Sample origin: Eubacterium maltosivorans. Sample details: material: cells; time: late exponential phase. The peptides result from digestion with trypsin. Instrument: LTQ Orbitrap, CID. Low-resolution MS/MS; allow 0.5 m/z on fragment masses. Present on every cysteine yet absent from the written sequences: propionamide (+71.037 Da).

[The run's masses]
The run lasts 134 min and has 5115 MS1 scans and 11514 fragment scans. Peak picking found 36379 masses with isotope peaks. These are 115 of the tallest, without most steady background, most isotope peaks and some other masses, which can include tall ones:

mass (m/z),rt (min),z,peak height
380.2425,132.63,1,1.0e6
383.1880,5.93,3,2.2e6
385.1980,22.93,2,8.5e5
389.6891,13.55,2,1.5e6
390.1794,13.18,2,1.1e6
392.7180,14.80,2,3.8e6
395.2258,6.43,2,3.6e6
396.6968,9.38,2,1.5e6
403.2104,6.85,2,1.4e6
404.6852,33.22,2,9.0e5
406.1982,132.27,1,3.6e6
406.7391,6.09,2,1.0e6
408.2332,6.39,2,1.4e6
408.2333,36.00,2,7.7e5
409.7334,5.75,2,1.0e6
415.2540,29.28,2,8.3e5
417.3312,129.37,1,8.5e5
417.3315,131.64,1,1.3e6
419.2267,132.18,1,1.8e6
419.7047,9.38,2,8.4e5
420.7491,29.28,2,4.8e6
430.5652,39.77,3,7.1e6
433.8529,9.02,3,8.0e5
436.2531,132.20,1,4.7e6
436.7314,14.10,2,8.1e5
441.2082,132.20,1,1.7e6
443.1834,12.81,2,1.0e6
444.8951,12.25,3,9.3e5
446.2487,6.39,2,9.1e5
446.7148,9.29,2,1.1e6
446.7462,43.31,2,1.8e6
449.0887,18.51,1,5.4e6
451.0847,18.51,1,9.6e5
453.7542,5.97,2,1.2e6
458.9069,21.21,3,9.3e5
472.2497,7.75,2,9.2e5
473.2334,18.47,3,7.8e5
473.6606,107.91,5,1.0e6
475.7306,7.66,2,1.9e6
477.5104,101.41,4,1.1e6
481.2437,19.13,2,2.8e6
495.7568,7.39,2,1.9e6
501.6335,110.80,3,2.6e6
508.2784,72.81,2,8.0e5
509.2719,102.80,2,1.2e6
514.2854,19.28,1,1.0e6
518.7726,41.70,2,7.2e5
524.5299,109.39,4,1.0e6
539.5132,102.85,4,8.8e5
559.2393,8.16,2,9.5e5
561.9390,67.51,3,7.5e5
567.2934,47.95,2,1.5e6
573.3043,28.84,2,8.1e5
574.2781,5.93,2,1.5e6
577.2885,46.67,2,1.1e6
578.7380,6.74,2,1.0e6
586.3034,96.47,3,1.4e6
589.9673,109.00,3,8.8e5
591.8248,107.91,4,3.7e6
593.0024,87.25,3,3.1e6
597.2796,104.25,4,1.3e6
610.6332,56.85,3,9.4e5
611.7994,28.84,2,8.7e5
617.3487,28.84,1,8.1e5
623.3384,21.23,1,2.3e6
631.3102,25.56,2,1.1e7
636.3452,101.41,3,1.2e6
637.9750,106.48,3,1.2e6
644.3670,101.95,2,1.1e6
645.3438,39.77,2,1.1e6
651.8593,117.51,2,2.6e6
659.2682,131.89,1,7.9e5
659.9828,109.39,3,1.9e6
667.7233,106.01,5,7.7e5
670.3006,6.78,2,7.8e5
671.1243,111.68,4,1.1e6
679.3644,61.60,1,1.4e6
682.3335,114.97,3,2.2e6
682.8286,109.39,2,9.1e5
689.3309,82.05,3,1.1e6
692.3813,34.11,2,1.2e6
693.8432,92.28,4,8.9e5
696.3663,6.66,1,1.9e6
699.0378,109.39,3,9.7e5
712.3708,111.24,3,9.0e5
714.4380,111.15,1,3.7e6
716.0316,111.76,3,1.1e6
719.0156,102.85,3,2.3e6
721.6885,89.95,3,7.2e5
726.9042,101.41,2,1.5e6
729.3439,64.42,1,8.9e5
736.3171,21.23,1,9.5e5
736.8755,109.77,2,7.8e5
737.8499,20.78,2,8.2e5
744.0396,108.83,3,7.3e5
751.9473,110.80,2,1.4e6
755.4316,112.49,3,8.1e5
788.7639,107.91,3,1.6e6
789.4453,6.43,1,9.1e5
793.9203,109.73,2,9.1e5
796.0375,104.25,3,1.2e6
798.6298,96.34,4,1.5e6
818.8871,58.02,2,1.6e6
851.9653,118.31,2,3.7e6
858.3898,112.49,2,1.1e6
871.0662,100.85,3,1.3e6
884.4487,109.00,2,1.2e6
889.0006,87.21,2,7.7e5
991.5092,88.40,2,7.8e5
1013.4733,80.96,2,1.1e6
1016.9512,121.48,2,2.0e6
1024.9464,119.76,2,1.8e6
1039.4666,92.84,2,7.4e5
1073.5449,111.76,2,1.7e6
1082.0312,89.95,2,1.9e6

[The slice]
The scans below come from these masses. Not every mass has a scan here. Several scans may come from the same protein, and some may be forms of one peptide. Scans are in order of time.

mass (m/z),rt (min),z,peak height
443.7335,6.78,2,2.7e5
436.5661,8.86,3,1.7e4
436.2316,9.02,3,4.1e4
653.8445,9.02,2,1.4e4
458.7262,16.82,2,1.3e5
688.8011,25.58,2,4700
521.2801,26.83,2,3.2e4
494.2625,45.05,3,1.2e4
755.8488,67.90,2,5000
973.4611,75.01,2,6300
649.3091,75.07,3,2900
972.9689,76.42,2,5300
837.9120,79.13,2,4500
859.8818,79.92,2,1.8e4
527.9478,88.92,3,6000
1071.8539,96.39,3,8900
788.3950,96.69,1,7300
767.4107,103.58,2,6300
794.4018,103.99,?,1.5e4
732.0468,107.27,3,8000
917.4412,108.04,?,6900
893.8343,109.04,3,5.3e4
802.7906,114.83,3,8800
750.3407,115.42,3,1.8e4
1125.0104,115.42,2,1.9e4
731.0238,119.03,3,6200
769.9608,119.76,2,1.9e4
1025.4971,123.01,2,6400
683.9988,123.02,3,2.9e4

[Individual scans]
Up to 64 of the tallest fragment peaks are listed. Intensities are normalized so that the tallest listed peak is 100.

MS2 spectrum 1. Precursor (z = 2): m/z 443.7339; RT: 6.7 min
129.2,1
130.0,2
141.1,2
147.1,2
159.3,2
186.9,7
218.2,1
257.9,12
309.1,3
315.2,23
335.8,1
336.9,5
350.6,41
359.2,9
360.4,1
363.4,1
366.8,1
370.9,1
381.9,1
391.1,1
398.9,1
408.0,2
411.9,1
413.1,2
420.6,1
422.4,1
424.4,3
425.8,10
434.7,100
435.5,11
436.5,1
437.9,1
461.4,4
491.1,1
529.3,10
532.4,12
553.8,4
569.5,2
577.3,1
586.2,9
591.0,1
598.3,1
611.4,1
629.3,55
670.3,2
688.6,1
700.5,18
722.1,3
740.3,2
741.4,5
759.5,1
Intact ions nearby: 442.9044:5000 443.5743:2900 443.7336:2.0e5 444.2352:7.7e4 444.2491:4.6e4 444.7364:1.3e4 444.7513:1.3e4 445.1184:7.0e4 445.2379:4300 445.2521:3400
What each peak is: 461.4 y4, 532.4 y5 +A, 629.3 y6 +P, 315.2 y6^2+, 700.5 y7 +A, 350.6 y7^2+, 186.9 b2 +AD, 257.9 b3 or y5-H2O^2+, 434.7 p-H2O^2+
Possible sequences:
1. ADAPATNVK, confident, 99%
Protein: Phosphoglycerate kinase (pgk, A0A4V1GMC8)

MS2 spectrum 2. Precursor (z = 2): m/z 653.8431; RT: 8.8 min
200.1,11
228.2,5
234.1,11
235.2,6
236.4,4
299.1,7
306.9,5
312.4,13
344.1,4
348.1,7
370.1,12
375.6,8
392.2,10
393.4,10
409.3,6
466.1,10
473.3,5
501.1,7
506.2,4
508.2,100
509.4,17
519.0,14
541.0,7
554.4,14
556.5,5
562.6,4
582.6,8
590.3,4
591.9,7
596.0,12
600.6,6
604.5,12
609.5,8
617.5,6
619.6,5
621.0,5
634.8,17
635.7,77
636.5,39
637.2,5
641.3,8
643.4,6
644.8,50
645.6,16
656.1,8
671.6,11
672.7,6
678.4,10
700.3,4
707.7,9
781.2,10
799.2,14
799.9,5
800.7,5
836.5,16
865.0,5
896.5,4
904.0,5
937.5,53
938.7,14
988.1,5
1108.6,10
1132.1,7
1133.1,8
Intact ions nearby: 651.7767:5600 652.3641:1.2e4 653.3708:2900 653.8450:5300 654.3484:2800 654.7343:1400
What each peak is: 508.2 y4, 836.5 y7 +EAQ, 937.5 y8 +T, 519.0 y9^2+ +V, 554.4 y10^2+ +A, 200.1 b2 +AQ, 370.1 b4 +AV, 671.6 b7 +TEA, 799.2 b8 +Q, 896.5 b9 +P, 609.5 y11-H2O^2+, 643.4 a7, 644.8 p-H2O^2+, 509.4 y4 iso1, 672.7 b7 iso1
Possible sequences:
1. AQAVTEAQPVHR, confident, 99%
Protein: Uncharacterized protein (CPZ25_018520, A0A4P9CER1)

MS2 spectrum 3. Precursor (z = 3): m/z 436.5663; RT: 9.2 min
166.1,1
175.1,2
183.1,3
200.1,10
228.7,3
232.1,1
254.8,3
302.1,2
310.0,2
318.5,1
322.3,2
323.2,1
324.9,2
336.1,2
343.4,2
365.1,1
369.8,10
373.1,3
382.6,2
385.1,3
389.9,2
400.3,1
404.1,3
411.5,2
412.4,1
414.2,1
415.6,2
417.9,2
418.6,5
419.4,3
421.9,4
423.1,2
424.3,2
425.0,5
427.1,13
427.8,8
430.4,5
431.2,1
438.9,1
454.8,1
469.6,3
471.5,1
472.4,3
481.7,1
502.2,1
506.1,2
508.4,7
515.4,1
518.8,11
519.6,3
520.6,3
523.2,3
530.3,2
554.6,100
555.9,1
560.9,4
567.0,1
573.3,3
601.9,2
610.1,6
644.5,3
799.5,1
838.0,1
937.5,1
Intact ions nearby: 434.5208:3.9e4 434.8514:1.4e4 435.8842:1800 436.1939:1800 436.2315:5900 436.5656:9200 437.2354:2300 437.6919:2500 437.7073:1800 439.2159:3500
What each peak is: 508.4 y4, 254.8 y4^2+, 418.6 y7^2+ +EAQ, 518.8 y9^2+ +VT, 554.6 y10^2+ +A, 369.8 y10^3+, 200.1 b2 +AQ, 183.1 b2-NH3, 430.4 p-H2O^3+
Possible sequences:
1. AQAVTEAQPVHR with an M+1 precursor, confident, 99%
Protein: Uncharacterized protein (CPZ25_018520, A0A4P9CER1)

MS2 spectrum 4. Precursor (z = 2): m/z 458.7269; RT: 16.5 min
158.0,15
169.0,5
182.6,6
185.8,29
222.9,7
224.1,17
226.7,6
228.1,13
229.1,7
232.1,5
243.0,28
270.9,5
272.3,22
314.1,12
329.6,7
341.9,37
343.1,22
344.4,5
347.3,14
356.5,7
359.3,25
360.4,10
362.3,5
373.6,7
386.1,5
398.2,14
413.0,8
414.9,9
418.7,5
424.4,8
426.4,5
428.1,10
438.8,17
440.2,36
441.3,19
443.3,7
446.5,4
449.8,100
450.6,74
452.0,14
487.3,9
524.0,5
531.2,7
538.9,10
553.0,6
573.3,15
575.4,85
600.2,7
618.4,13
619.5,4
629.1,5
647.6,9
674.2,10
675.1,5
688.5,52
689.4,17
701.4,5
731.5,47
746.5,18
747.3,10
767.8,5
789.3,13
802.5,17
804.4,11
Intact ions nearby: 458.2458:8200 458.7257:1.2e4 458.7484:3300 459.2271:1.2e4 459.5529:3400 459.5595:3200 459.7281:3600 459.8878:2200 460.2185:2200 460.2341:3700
What each peak is: 232.1 y2 +GR, 347.3 y3 +D, 575.4 y5 +DI, 674.2 y6 +V, 731.5 y7 +G, 802.5 y8 +A, 243.0 b3 +NAG, 443.3 y4-NH3, 169.0 b2-NH3, 440.2 b5-NH3, 158.0 a2 or y1-NH3, 449.8 p-H2O^2+, 675.1 y6 iso1
Possible sequences:
1. NAGVDIDGR, confident, 99%
Protein: FAD-dependent oxidoreductase (CPZ25_007860, A0A4P9C973)

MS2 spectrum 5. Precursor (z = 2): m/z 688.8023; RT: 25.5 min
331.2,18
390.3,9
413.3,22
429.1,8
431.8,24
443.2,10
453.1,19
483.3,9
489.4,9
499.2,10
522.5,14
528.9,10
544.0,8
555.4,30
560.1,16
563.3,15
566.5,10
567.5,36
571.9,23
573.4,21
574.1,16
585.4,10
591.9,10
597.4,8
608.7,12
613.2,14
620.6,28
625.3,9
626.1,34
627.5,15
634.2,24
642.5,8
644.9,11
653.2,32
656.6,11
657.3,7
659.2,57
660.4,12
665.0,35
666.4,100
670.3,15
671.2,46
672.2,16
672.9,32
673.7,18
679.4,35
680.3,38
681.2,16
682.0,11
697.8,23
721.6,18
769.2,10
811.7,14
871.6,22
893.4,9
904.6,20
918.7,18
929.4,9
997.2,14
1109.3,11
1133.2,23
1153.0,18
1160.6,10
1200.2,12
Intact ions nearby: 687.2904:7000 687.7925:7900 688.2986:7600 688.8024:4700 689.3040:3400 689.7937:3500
What each peak is: nothing assigned
Possible sequences: unassigned

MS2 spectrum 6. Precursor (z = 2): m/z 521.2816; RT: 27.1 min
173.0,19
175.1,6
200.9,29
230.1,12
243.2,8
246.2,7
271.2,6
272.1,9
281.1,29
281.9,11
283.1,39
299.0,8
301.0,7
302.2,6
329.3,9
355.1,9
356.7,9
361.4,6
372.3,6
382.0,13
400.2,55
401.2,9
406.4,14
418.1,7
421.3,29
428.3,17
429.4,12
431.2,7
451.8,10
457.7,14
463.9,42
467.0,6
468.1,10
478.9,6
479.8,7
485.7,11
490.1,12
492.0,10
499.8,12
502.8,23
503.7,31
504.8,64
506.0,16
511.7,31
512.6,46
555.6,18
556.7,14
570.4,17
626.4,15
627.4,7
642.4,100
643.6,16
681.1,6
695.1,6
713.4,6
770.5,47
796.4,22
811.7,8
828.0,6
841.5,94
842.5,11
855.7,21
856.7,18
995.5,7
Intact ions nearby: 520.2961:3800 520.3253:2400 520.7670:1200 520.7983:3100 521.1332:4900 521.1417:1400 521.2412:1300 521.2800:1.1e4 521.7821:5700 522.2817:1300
What each peak is: 246.2 y2 +VK, 361.4 y3 +D, 642.4 y6 +PLA, 713.4 y7 +A, 770.5 y8 +G, 841.5 y9 +A, 421.3 y9^2+, 485.7 y10^2+ +E, 200.9 b2 +AE, 272.1 b3 +A, 400.2 b5 +GA, 796.4 b9, 173.0 a2, 512.6 p-H2O^2+, 401.2 b5 iso1, 643.6 y6 iso1, 842.5 y9 iso1
Possible sequences:
1. AEAGAPLADVK, confident, 99%
Protein: phosphoenolpyruvate--glycerone phosphotransferase (CPZ25_007840, A0A4P9C8Z4)

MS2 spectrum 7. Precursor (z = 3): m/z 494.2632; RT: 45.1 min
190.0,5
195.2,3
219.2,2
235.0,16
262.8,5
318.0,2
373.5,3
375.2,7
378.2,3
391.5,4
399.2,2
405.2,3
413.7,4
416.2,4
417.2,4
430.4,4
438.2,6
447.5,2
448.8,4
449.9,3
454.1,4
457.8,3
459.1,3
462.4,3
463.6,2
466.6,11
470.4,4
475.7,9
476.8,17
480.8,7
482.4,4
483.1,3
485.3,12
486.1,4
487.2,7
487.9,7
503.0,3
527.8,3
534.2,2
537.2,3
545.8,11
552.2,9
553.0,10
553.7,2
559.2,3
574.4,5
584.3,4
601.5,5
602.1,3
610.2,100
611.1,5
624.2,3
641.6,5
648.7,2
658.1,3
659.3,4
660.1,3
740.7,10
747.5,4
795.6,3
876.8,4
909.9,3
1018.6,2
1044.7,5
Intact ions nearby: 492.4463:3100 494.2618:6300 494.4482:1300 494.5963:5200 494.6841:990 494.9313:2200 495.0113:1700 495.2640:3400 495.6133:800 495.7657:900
What each peak is: 552.2 y9^2+, 610.2 y10^2+ +D, 659.3 y11^2+ +V, 262.8 b2 +YV, 476.8 b4 +DV, 416.2 b7^2+ +KEP, 553.7 b9^2+ +FK, 485.3 y4-H2O, 235.0 a2
Possible sequences:
1. YVDVKEPFKAER, confident, 99%
Protein: Uncharacterized protein (CPZ25_018520, A0A4P9CER1)

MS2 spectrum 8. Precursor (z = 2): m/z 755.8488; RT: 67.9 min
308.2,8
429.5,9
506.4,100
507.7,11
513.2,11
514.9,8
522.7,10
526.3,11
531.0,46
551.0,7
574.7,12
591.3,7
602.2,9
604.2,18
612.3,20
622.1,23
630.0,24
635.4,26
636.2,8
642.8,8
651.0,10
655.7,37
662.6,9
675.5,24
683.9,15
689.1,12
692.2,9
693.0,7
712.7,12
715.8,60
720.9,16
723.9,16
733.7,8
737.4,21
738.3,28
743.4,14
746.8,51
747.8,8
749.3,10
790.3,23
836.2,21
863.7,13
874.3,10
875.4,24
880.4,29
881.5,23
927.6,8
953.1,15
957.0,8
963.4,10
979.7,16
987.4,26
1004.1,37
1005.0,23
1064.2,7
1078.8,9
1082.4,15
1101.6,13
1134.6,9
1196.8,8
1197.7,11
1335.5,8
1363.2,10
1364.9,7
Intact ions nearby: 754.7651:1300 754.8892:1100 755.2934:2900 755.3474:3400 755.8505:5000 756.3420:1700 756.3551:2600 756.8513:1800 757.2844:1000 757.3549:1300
What each peak is: 675.5 y6, 790.3 y7 +D, 953.1 y8 +Y, 1082.4 y9 +E, 655.7 y11^2+ +LD, 836.2 b7, 1064.2 y9-H2O, 746.8 p-H2O^2+
Possible sequences:
1. SILDEYDPSQDTK, confident, 99%
Protein: Uncharacterized protein (CPZ25_018520, A0A4P9CER1)

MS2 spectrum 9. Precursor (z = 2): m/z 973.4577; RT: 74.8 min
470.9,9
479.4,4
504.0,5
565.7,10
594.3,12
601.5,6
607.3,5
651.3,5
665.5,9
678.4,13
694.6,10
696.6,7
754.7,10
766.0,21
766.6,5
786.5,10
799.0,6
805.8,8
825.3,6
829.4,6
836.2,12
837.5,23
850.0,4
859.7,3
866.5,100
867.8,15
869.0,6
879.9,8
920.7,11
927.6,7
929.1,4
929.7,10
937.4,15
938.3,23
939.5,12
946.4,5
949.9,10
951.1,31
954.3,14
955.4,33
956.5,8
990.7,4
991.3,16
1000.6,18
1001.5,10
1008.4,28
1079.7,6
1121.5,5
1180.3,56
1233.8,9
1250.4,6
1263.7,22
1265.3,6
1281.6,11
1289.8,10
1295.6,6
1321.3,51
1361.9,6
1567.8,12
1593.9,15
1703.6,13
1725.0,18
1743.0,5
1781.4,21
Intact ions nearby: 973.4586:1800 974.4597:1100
What each peak is: 594.3 y6, 651.3 y7 +G, 766.0 y8 +N(+0.98), 879.9 y9 +N, 1008.4 y10 +Q, 1121.5 y11 +I, 1250.4 y12 +E, 1321.3 y13 +A, 866.5 y17^2+, 825.3 b8, 938.3 b9 +I, 1180.3 b11 +QN, 1295.6 b12 +N(+0.98), 991.3 y10-NH3, 607.3 b6-H2O, 939.5 b9 iso1
Possible sequences:
1. LTPEAIAEIQNN(+0.98)GDGSMGK, fairly confident, 95%
Protein: Uncharacterized protein (CPZ25_018520, A0A4P9CER1)

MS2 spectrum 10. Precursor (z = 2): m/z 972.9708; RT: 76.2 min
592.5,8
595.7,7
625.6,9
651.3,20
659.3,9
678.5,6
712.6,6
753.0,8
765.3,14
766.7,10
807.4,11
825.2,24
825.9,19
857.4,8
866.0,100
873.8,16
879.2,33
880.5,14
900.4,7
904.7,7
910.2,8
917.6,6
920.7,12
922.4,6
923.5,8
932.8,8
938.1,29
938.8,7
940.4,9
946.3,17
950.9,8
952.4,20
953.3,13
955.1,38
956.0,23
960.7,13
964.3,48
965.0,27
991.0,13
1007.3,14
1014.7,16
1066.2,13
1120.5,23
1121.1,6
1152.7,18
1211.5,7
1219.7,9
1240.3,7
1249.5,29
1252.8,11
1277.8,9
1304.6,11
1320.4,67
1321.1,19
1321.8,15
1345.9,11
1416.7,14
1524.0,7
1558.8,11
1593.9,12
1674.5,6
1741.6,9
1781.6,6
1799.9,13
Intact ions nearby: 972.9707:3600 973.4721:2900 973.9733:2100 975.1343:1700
Compared with scan 9, the neutral mass is about 0.97 Da lighter. The peaks in common include scan 9's b8, y7 and y17^2+.
What each peak is: 651.3 y7, 765.3 y8 +N, 879.2 y9 +N, 1007.3 y10 +Q, 1120.5 y11 +I, 1249.5 y12 +E, 1320.4 y13 +A, 753.0 y15^2+ +AI, 866.0 y17^2+ +PE, 825.2 b8, 678.5 b7-H2O, 807.4 b8-H2O, 1781.6 b18-NH3, 964.3 p-H2O^2+
Possible sequences:
1. LTPEAIAEIQNNGDGSMGK, confident, 99%
Protein: Uncharacterized protein (CPZ25_018520, A0A4P9CER1)

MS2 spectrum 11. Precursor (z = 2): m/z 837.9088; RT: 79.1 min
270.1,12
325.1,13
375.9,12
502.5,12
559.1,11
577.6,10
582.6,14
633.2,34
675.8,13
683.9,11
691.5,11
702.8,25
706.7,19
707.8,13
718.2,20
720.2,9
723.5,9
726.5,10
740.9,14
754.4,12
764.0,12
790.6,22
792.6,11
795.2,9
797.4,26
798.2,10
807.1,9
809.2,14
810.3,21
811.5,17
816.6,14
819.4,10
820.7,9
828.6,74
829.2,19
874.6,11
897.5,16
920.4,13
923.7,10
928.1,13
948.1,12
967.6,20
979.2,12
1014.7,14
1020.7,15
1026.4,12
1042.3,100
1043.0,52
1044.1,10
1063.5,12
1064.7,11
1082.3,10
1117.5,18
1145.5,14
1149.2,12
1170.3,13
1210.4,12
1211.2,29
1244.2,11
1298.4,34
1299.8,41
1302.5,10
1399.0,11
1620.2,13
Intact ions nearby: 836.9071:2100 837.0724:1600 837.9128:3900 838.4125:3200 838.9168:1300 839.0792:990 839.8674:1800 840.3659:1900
What each peak is: 718.2 y7, 1042.3 y10 +PNI, 1170.3 y11 +Q, 1299.8 y12 +E, 375.9 b3 +MML, 633.2 b5 +EQ, 1026.4 b9-H2O, 828.6 p-H2O^2+
Possible sequences:
1. MMLEQPNISNADLAK, fairly confident, 90%
Protein: Alpha/beta hydrolase (CPZ25_014425, A0A4P9CA93)

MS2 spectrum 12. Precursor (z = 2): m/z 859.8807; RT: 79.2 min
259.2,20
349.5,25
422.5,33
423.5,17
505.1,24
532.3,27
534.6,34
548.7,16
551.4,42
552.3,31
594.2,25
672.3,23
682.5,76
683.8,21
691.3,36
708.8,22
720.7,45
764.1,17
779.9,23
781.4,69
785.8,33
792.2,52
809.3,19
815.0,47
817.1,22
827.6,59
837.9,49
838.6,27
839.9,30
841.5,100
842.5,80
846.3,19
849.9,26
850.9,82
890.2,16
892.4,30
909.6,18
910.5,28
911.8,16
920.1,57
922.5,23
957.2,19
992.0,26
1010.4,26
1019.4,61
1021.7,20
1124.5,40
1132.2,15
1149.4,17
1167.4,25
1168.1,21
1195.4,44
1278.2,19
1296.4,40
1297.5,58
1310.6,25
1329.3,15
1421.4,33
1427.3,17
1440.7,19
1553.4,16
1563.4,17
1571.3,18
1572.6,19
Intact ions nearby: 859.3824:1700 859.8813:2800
What each peak is: nothing assigned
Possible sequences: no confident match

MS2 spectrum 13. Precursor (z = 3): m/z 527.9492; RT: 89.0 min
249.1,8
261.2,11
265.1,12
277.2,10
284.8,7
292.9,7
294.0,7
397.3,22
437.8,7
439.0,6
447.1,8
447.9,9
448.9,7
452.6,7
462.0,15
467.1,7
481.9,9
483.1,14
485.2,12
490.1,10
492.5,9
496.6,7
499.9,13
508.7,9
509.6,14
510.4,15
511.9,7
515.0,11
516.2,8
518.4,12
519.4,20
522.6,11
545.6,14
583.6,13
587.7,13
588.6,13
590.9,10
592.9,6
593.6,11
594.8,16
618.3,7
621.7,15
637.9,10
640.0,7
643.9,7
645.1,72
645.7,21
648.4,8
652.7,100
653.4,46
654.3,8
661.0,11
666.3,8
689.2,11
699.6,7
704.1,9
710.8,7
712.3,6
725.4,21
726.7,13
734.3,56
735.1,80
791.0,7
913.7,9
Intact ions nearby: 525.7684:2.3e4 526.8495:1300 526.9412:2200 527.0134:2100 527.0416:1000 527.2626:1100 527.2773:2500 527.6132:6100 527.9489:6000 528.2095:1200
What each peak is: nothing assigned
Possible sequences: no confident match

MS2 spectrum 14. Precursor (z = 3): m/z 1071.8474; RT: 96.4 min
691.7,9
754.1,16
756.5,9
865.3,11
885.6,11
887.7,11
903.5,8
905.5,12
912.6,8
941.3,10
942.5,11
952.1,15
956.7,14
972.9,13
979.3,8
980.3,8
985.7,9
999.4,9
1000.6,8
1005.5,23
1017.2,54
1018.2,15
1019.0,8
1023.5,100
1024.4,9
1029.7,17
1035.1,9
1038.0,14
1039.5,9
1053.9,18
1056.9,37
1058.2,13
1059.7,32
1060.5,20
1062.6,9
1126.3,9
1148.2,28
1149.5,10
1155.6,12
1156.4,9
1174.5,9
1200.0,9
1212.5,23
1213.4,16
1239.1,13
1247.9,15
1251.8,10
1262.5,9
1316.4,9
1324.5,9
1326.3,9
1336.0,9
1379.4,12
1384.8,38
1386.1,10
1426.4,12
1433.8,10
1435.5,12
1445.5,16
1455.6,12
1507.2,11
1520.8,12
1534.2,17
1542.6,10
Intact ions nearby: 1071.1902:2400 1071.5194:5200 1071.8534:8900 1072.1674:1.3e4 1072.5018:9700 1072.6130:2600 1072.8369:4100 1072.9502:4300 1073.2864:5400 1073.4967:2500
What each peak is: 905.5 y7, 1149.5 y9 +MI, 985.7 y17^2+, 1035.1 y18^2+ +V, 1155.6 y20^2+ +KI, 1384.8 y24^2+, 1445.5 b13, 1542.6 b14 +P, 1023.5 b19-H2O^2+
Possible sequences:
1. TPFVVEDDKIVSN(+0.98)PEYGATMINTEKEER with an M+1 precursor, leaning, 80%
2. anything else, doubtful, 20%
Protein: Uncharacterized protein (CPZ25_018520, A0A4P9CER1), if the peptide is right

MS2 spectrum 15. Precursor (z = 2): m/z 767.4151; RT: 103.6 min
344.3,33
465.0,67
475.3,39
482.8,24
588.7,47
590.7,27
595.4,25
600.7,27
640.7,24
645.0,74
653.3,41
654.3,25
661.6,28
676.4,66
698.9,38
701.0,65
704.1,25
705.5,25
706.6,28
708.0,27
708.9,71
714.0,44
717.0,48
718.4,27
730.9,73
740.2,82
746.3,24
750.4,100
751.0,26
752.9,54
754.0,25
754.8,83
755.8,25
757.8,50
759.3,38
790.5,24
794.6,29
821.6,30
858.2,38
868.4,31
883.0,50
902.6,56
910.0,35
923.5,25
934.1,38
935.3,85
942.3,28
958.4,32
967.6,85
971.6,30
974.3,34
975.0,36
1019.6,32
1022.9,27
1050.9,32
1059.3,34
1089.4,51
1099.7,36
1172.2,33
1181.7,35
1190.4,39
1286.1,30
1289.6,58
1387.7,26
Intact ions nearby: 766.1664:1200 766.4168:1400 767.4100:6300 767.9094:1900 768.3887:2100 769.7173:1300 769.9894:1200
What each peak is: 475.3 y4, 746.3 y7 +GTL, 974.3 y9 +LD, 1089.4 y10 +D, 1190.4 y11 +T, 1289.6 y12 +V, 344.3 b3 +MIV, 1059.3 b10, 1387.7 b13 +LNT
Possible sequences:
1. MIVTDLDGTLLNTK, confident, 99%
Protein: HAD family phosphatase (CPZ25_009635, A0A2A5T8G3)

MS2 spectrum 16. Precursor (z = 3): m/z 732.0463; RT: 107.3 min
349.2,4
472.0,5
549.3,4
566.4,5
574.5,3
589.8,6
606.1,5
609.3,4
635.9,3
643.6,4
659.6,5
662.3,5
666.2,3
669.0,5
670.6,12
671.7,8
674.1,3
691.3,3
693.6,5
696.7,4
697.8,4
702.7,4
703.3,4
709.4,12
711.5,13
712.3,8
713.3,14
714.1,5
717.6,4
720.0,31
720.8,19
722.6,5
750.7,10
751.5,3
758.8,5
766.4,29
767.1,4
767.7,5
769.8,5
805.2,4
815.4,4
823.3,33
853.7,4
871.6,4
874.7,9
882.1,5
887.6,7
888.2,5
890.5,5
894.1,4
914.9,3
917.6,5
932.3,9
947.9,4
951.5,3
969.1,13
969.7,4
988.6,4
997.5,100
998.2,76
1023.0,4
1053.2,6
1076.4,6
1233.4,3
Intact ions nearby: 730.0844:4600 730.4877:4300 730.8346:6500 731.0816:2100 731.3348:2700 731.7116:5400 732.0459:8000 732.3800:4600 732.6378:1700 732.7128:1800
What each peak is: 766.4 y14^2+, 823.3 y15^2+ +I, 887.6 y16^2+ +E, 969.1 y17^2+ +Y, 997.5 y18^2+ +G, 549.3 b5, 662.3 b6 +I, 874.7 b16^2+, 932.3 b17^2+ +D, 670.6 y6-NH3
Possible sequences:
1. AQGYEIGTSLLEEDKIDLAK with an M+1 precursor, fairly confident, 90%
Protein: Phosphoglycerate kinase (pgk, A0A4V1GMC8)

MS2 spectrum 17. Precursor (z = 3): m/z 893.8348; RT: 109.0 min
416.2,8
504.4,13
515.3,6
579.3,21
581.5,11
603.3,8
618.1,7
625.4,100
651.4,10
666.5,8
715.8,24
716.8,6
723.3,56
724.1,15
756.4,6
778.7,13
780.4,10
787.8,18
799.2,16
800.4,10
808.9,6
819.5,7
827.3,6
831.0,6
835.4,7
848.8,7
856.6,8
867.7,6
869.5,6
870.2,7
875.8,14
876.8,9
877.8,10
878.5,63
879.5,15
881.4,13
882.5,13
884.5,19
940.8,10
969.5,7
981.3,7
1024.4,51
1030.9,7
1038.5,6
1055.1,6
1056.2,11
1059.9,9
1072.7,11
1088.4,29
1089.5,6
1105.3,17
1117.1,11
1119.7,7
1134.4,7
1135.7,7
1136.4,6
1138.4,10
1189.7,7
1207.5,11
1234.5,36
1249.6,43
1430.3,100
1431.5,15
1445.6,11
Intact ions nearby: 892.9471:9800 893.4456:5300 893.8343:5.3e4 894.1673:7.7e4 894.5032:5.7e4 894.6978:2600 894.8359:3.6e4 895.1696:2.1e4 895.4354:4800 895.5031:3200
What each peak is: 603.3 y5, 799.2 y7 +PV, 1024.4 y9 +PQ, 1249.6 y11 +PQ, 625.4 y11^2+, 1445.6 y13 +PV, 723.3 y13^2+, 787.8 y14^2+ +E, 1056.2 y19^2+, 878.5 b8, 1234.5 b11 +NIE, 715.8 b13^2+ +PV, 940.8 b17^2+, 1138.4 b21^2+, 1134.4 y10-H2O, 835.4 y15-H2O^2+, 819.5 b15-H2O^2+, 1088.4 b20^2+ or b10-NH3, 879.5 b8 iso1
Possible sequences:
1. VVIQEPVINIEPVPQPQPVVVEEK, fairly confident, 90%
Protein: Uncharacterized protein (CPZ25_018520, A0A4P9CER1)

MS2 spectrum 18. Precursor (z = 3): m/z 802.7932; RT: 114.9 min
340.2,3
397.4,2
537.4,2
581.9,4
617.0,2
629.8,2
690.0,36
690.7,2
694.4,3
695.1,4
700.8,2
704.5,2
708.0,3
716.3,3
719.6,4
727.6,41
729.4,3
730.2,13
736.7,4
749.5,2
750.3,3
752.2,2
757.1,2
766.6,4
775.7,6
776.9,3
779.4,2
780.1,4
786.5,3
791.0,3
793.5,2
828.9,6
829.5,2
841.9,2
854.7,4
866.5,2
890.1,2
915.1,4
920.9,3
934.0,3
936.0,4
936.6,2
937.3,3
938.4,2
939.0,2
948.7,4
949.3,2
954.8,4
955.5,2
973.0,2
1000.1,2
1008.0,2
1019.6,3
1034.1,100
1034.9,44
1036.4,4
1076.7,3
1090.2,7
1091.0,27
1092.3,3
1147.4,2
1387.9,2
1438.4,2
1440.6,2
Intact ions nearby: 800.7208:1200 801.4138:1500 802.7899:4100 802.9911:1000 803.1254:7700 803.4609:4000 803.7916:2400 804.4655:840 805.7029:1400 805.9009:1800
What each peak is: 694.4 y13^2+, 730.2 y14^2+ +A, 828.9 y16^2+ +VV, 936.0 y18^2+ +DV, 1034.1 y20^2+ +PV, 690.0 y20^3+, 1091.0 y21^2+ +L, 727.6 y21^3+, 1147.4 y22^2+ +L, 340.2 b3 +LLL, 948.7 b9, 1019.6 b10 +A
Possible sequences:
1. LLLPVDVVVAPEFKADAPATNVK, confident, 99%
Protein: Phosphoglycerate kinase (pgk, A0A4V1GMC8)

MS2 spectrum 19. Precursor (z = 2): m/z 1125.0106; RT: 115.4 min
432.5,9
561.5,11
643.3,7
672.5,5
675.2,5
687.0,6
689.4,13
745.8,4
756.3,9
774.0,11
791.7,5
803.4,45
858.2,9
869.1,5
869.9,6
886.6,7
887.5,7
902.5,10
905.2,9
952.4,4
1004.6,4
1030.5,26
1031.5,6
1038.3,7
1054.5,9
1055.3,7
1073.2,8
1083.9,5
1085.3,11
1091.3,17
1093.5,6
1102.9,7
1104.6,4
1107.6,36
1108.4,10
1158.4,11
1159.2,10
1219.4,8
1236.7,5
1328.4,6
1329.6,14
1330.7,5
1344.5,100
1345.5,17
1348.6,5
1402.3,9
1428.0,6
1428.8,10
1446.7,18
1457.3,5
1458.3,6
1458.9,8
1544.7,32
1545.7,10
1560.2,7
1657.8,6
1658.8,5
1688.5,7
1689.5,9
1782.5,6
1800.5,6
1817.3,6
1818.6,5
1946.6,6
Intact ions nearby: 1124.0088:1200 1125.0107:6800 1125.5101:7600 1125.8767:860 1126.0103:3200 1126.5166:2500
What each peak is: 432.5 y3 +QER, 561.5 y4 +E, 689.4 y5 +Q, 803.4 y6 +N, 902.5 y7 +V, 1030.5 y8 +Q, 1158.4 y9 +Q, 1344.5 y10 +W, 1544.7 y12 +SI, 1657.8 y13 +L, 952.4 y15^2+ +DM, 905.2 b8, 1091.3 b9 +W, 1219.4 b10 +Q, 1446.7 b12 +QV, 1329.6 b11-H2O, 1428.8 b12-H2O, 1031.5 y8 iso1, 1345.5 y10 iso1, 1545.7 y12 iso1, 1658.8 y13 iso1
Possible sequences:
1. TEDDMLSIWQQVNQEQER, confident, 99%
Protein: Uncharacterized protein (CPZ25_018520, A0A4P9CER1)

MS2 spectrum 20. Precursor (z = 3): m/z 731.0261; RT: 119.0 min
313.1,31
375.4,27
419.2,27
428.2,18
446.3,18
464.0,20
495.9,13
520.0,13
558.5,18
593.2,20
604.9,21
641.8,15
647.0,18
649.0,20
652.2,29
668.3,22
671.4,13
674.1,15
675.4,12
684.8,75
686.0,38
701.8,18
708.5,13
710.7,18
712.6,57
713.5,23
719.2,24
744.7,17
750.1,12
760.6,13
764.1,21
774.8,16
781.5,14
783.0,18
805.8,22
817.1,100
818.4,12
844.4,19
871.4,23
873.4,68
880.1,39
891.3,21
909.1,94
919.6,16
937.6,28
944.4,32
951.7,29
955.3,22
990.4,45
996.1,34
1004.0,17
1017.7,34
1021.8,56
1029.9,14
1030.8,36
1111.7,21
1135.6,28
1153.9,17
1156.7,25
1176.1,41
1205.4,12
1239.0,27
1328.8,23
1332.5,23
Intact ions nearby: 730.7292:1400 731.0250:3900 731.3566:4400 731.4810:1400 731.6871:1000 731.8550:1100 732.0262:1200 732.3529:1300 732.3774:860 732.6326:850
What each peak is: 990.4 b10, 1176.1 b12 +AD, 781.5 b16^2+, 817.1 b17^2+ +A, 873.4 b18^2+ +I, 909.1 b19^2+ +A, 944.4 b20^2+ +A
Possible sequences:
1. ADAEQAVYAAADNSLAAIAAER, fairly confident, 90%
Protein: Uncharacterized protein (CPZ25_003860, A0A4P9C713)

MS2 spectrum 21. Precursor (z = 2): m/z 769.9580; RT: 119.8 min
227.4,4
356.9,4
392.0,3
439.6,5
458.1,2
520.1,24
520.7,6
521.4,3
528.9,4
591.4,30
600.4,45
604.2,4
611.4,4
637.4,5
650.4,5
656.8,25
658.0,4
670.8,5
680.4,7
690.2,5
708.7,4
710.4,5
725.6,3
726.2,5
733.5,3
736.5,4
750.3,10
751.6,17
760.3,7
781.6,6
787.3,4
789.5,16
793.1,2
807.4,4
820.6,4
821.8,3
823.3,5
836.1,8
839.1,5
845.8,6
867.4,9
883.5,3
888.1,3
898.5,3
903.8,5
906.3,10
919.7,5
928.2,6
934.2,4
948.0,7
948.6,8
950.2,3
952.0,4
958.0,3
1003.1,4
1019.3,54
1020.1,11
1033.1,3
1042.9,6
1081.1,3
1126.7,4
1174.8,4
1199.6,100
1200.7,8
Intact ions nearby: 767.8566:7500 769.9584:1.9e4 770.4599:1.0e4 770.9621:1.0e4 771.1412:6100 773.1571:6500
Compared with scan 18, this peptide measures about 867.46 Da lighter. The peaks in common include that scan's b9 and b10. Shifted by that mass, divided by the ion's charge: scan 18's y20^2+ to 600.4 (y11^2+ here), y21^2+ to 656.8 (y12^2+ here).
What each peak is: 520.1 y4, 591.4 y5 +A, 690.2 y6 +V, 789.5 y7 +V, 1199.6 y11, 600.4 y11^2+, 656.8 y12^2+ +L, 750.3 b7, 948.6 b9 +VV, 1019.3 b10 +A, 1200.7 y11 iso1
Possible sequences:
1. LLLPVDVVVAPEFK, confident, 99%
Protein: Phosphoglycerate kinase (pgk, A0A4V1GMC8)

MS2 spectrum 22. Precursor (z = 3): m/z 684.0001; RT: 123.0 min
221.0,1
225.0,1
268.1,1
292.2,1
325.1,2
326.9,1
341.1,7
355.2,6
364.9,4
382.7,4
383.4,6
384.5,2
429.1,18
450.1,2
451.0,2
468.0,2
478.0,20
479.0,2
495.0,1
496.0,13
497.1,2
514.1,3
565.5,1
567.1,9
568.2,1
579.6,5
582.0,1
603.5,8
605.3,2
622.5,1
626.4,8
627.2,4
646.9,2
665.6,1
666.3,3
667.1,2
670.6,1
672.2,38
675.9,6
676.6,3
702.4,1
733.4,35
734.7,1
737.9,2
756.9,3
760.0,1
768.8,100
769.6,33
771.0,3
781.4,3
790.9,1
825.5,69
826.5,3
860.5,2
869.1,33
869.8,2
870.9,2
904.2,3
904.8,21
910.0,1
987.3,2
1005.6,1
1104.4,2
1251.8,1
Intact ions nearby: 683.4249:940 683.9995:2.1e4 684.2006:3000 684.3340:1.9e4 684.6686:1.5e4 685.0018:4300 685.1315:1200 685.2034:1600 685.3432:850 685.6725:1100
What each peak is: 626.4 y11^2+, 675.9 y12^2+ +V, 733.4 y13^2+ +D, 768.8 y14^2+ +A, 825.5 y15^2+ +L, 869.1 y16^2+ +S, 904.8 y17^2+ +A, 603.5 y17^3+, 869.8 b17^2+, 567.1 b6-H2O, 781.4 b8-H2O, 672.2 b13-H2O^2+, 568.2 b6-H2O iso1
Possible sequences:
1. ELASLADVFVEDAFGSSHR, confident, 99%
Protein: Phosphoglycerate kinase (pgk, A0A4V1GMC8)

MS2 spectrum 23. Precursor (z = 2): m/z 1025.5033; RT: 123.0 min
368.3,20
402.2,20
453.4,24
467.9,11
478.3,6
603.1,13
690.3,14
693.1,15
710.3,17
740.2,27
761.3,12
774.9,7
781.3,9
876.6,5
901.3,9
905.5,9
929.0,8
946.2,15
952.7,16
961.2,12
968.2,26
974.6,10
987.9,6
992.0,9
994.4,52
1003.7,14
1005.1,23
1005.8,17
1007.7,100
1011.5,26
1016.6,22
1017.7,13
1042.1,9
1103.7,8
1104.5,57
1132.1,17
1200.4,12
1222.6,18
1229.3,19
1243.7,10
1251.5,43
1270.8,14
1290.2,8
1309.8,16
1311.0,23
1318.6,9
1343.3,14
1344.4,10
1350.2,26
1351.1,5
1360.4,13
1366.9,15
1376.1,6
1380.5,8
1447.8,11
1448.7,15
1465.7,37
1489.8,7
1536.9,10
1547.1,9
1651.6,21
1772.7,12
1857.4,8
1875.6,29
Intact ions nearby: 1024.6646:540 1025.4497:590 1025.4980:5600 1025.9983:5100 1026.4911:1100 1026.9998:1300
What each peak is: 690.3 y6, 761.3 y7 +A, 876.6 y8 +D, 1005.1 y9 +E, 1104.5 y10 +V, 1251.5 y11 +F, 1465.7 y13 +DV, 961.2 y18^2+, 946.2 b9, 1360.4 b13, 1651.6 b16 +FGS, 1875.6 b18 +SH, 781.3 b8-H2O, 1489.8 b14-H2O, 1016.6 p-H2O^2+
Possible sequences:
1. ELASLADVFVEDAFGSSHR, confident, 99%
Protein: Phosphoglycerate kinase (pgk, A0A4V1GMC8)

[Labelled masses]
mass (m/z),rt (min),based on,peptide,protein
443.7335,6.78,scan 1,ADAPATNVK,pgk
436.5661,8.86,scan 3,AQAVTEAQPVHR with an M+1 precursor,Uncharacterized protein (A0A4P9CER1)
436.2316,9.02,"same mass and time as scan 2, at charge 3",AQAVTEAQPVHR,Uncharacterized protein (A0A4P9CER1)
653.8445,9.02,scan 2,AQAVTEAQPVHR,Uncharacterized protein (A0A4P9CER1)
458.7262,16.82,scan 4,NAGVDIDGR,FAD-dependent oxidoreductase (A0A4P9C973)
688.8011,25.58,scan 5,not assigned,-
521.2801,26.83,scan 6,AEAGAPLADVK,phosphoenolpyruvate--glycerone phosphotransferase (A0A4P9C8Z4)
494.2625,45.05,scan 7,YVDVKEPFKAER,Uncharacterized protein (A0A4P9CER1)
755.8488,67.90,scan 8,SILDEYDPSQDTK,Uncharacterized protein (A0A4P9CER1)
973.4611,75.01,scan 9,LTPEAIAEIQNN(+0.98)GDGSMGK,Uncharacterized protein (A0A4P9CER1)
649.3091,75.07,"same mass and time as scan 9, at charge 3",LTPEAIAEIQNN(+0.98)GDGSMGK,Uncharacterized protein (A0A4P9CER1)
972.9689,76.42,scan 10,LTPEAIAEIQNNGDGSMGK,Uncharacterized protein (A0A4P9CER1)
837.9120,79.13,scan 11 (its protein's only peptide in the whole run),MMLEQPNISNADLAK,Alpha/beta hydrolase (A0A4P9CA93) (rests on one peptide)
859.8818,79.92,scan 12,not assigned,-
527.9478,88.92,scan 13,not assigned,-
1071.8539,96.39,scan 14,TPFVVEDDKIVSN(+0.98)PEYGATMINTEKEER with an M+1 precursor (uncertain),"Uncharacterized protein (A0A4P9CER1), if the peptide is right"
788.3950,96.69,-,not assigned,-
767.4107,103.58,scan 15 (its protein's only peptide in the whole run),MIVTDLDGTLLNTK,HAD family phosphatase (A0A2A5T8G3) (rests on one peptide)
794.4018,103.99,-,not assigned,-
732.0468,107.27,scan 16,AQGYEIGTSLLEEDKIDLAK with an M+1 precursor,pgk
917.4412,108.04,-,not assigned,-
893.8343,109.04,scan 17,VVIQEPVINIEPVPQPQPVVVEEK,Uncharacterized protein (A0A4P9CER1)
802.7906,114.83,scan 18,LLLPVDVVVAPEFKADAPATNVK,pgk
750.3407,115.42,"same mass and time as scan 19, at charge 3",TEDDMLSIWQQVNQEQER,Uncharacterized protein (A0A4P9CER1)
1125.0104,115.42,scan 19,TEDDMLSIWQQVNQEQER,Uncharacterized protein (A0A4P9CER1)
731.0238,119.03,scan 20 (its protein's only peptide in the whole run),ADAEQAVYAAADNSLAAIAAER,Uncharacterized protein (A0A4P9C713) (rests on one peptide)
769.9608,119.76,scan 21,LLLPVDVVVAPEFK,pgk
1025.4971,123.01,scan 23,ELASLADVFVEDAFGSSHR,pgk
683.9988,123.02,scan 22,ELASLADVFVEDAFGSSHR,pgk

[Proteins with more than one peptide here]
- Scans 1, 16, 18, 21, 22 and 23: 5 peptides of Phosphoglycerate kinase (pgk, A0A4V1GMC8). These scans cover residues 135-153, 230-249 and 262-284 of its 395 residues.
- Scans 2, 3, 7, 8, 9, 10, 17 and 19: 6 peptides of Uncharacterized protein (CPZ25_018520, A0A4P9CER1). These scans cover residues 227-258, 327-350, 379-396, 407-418 and 436-447 of its 541 residues. Scan 14 may belong here too.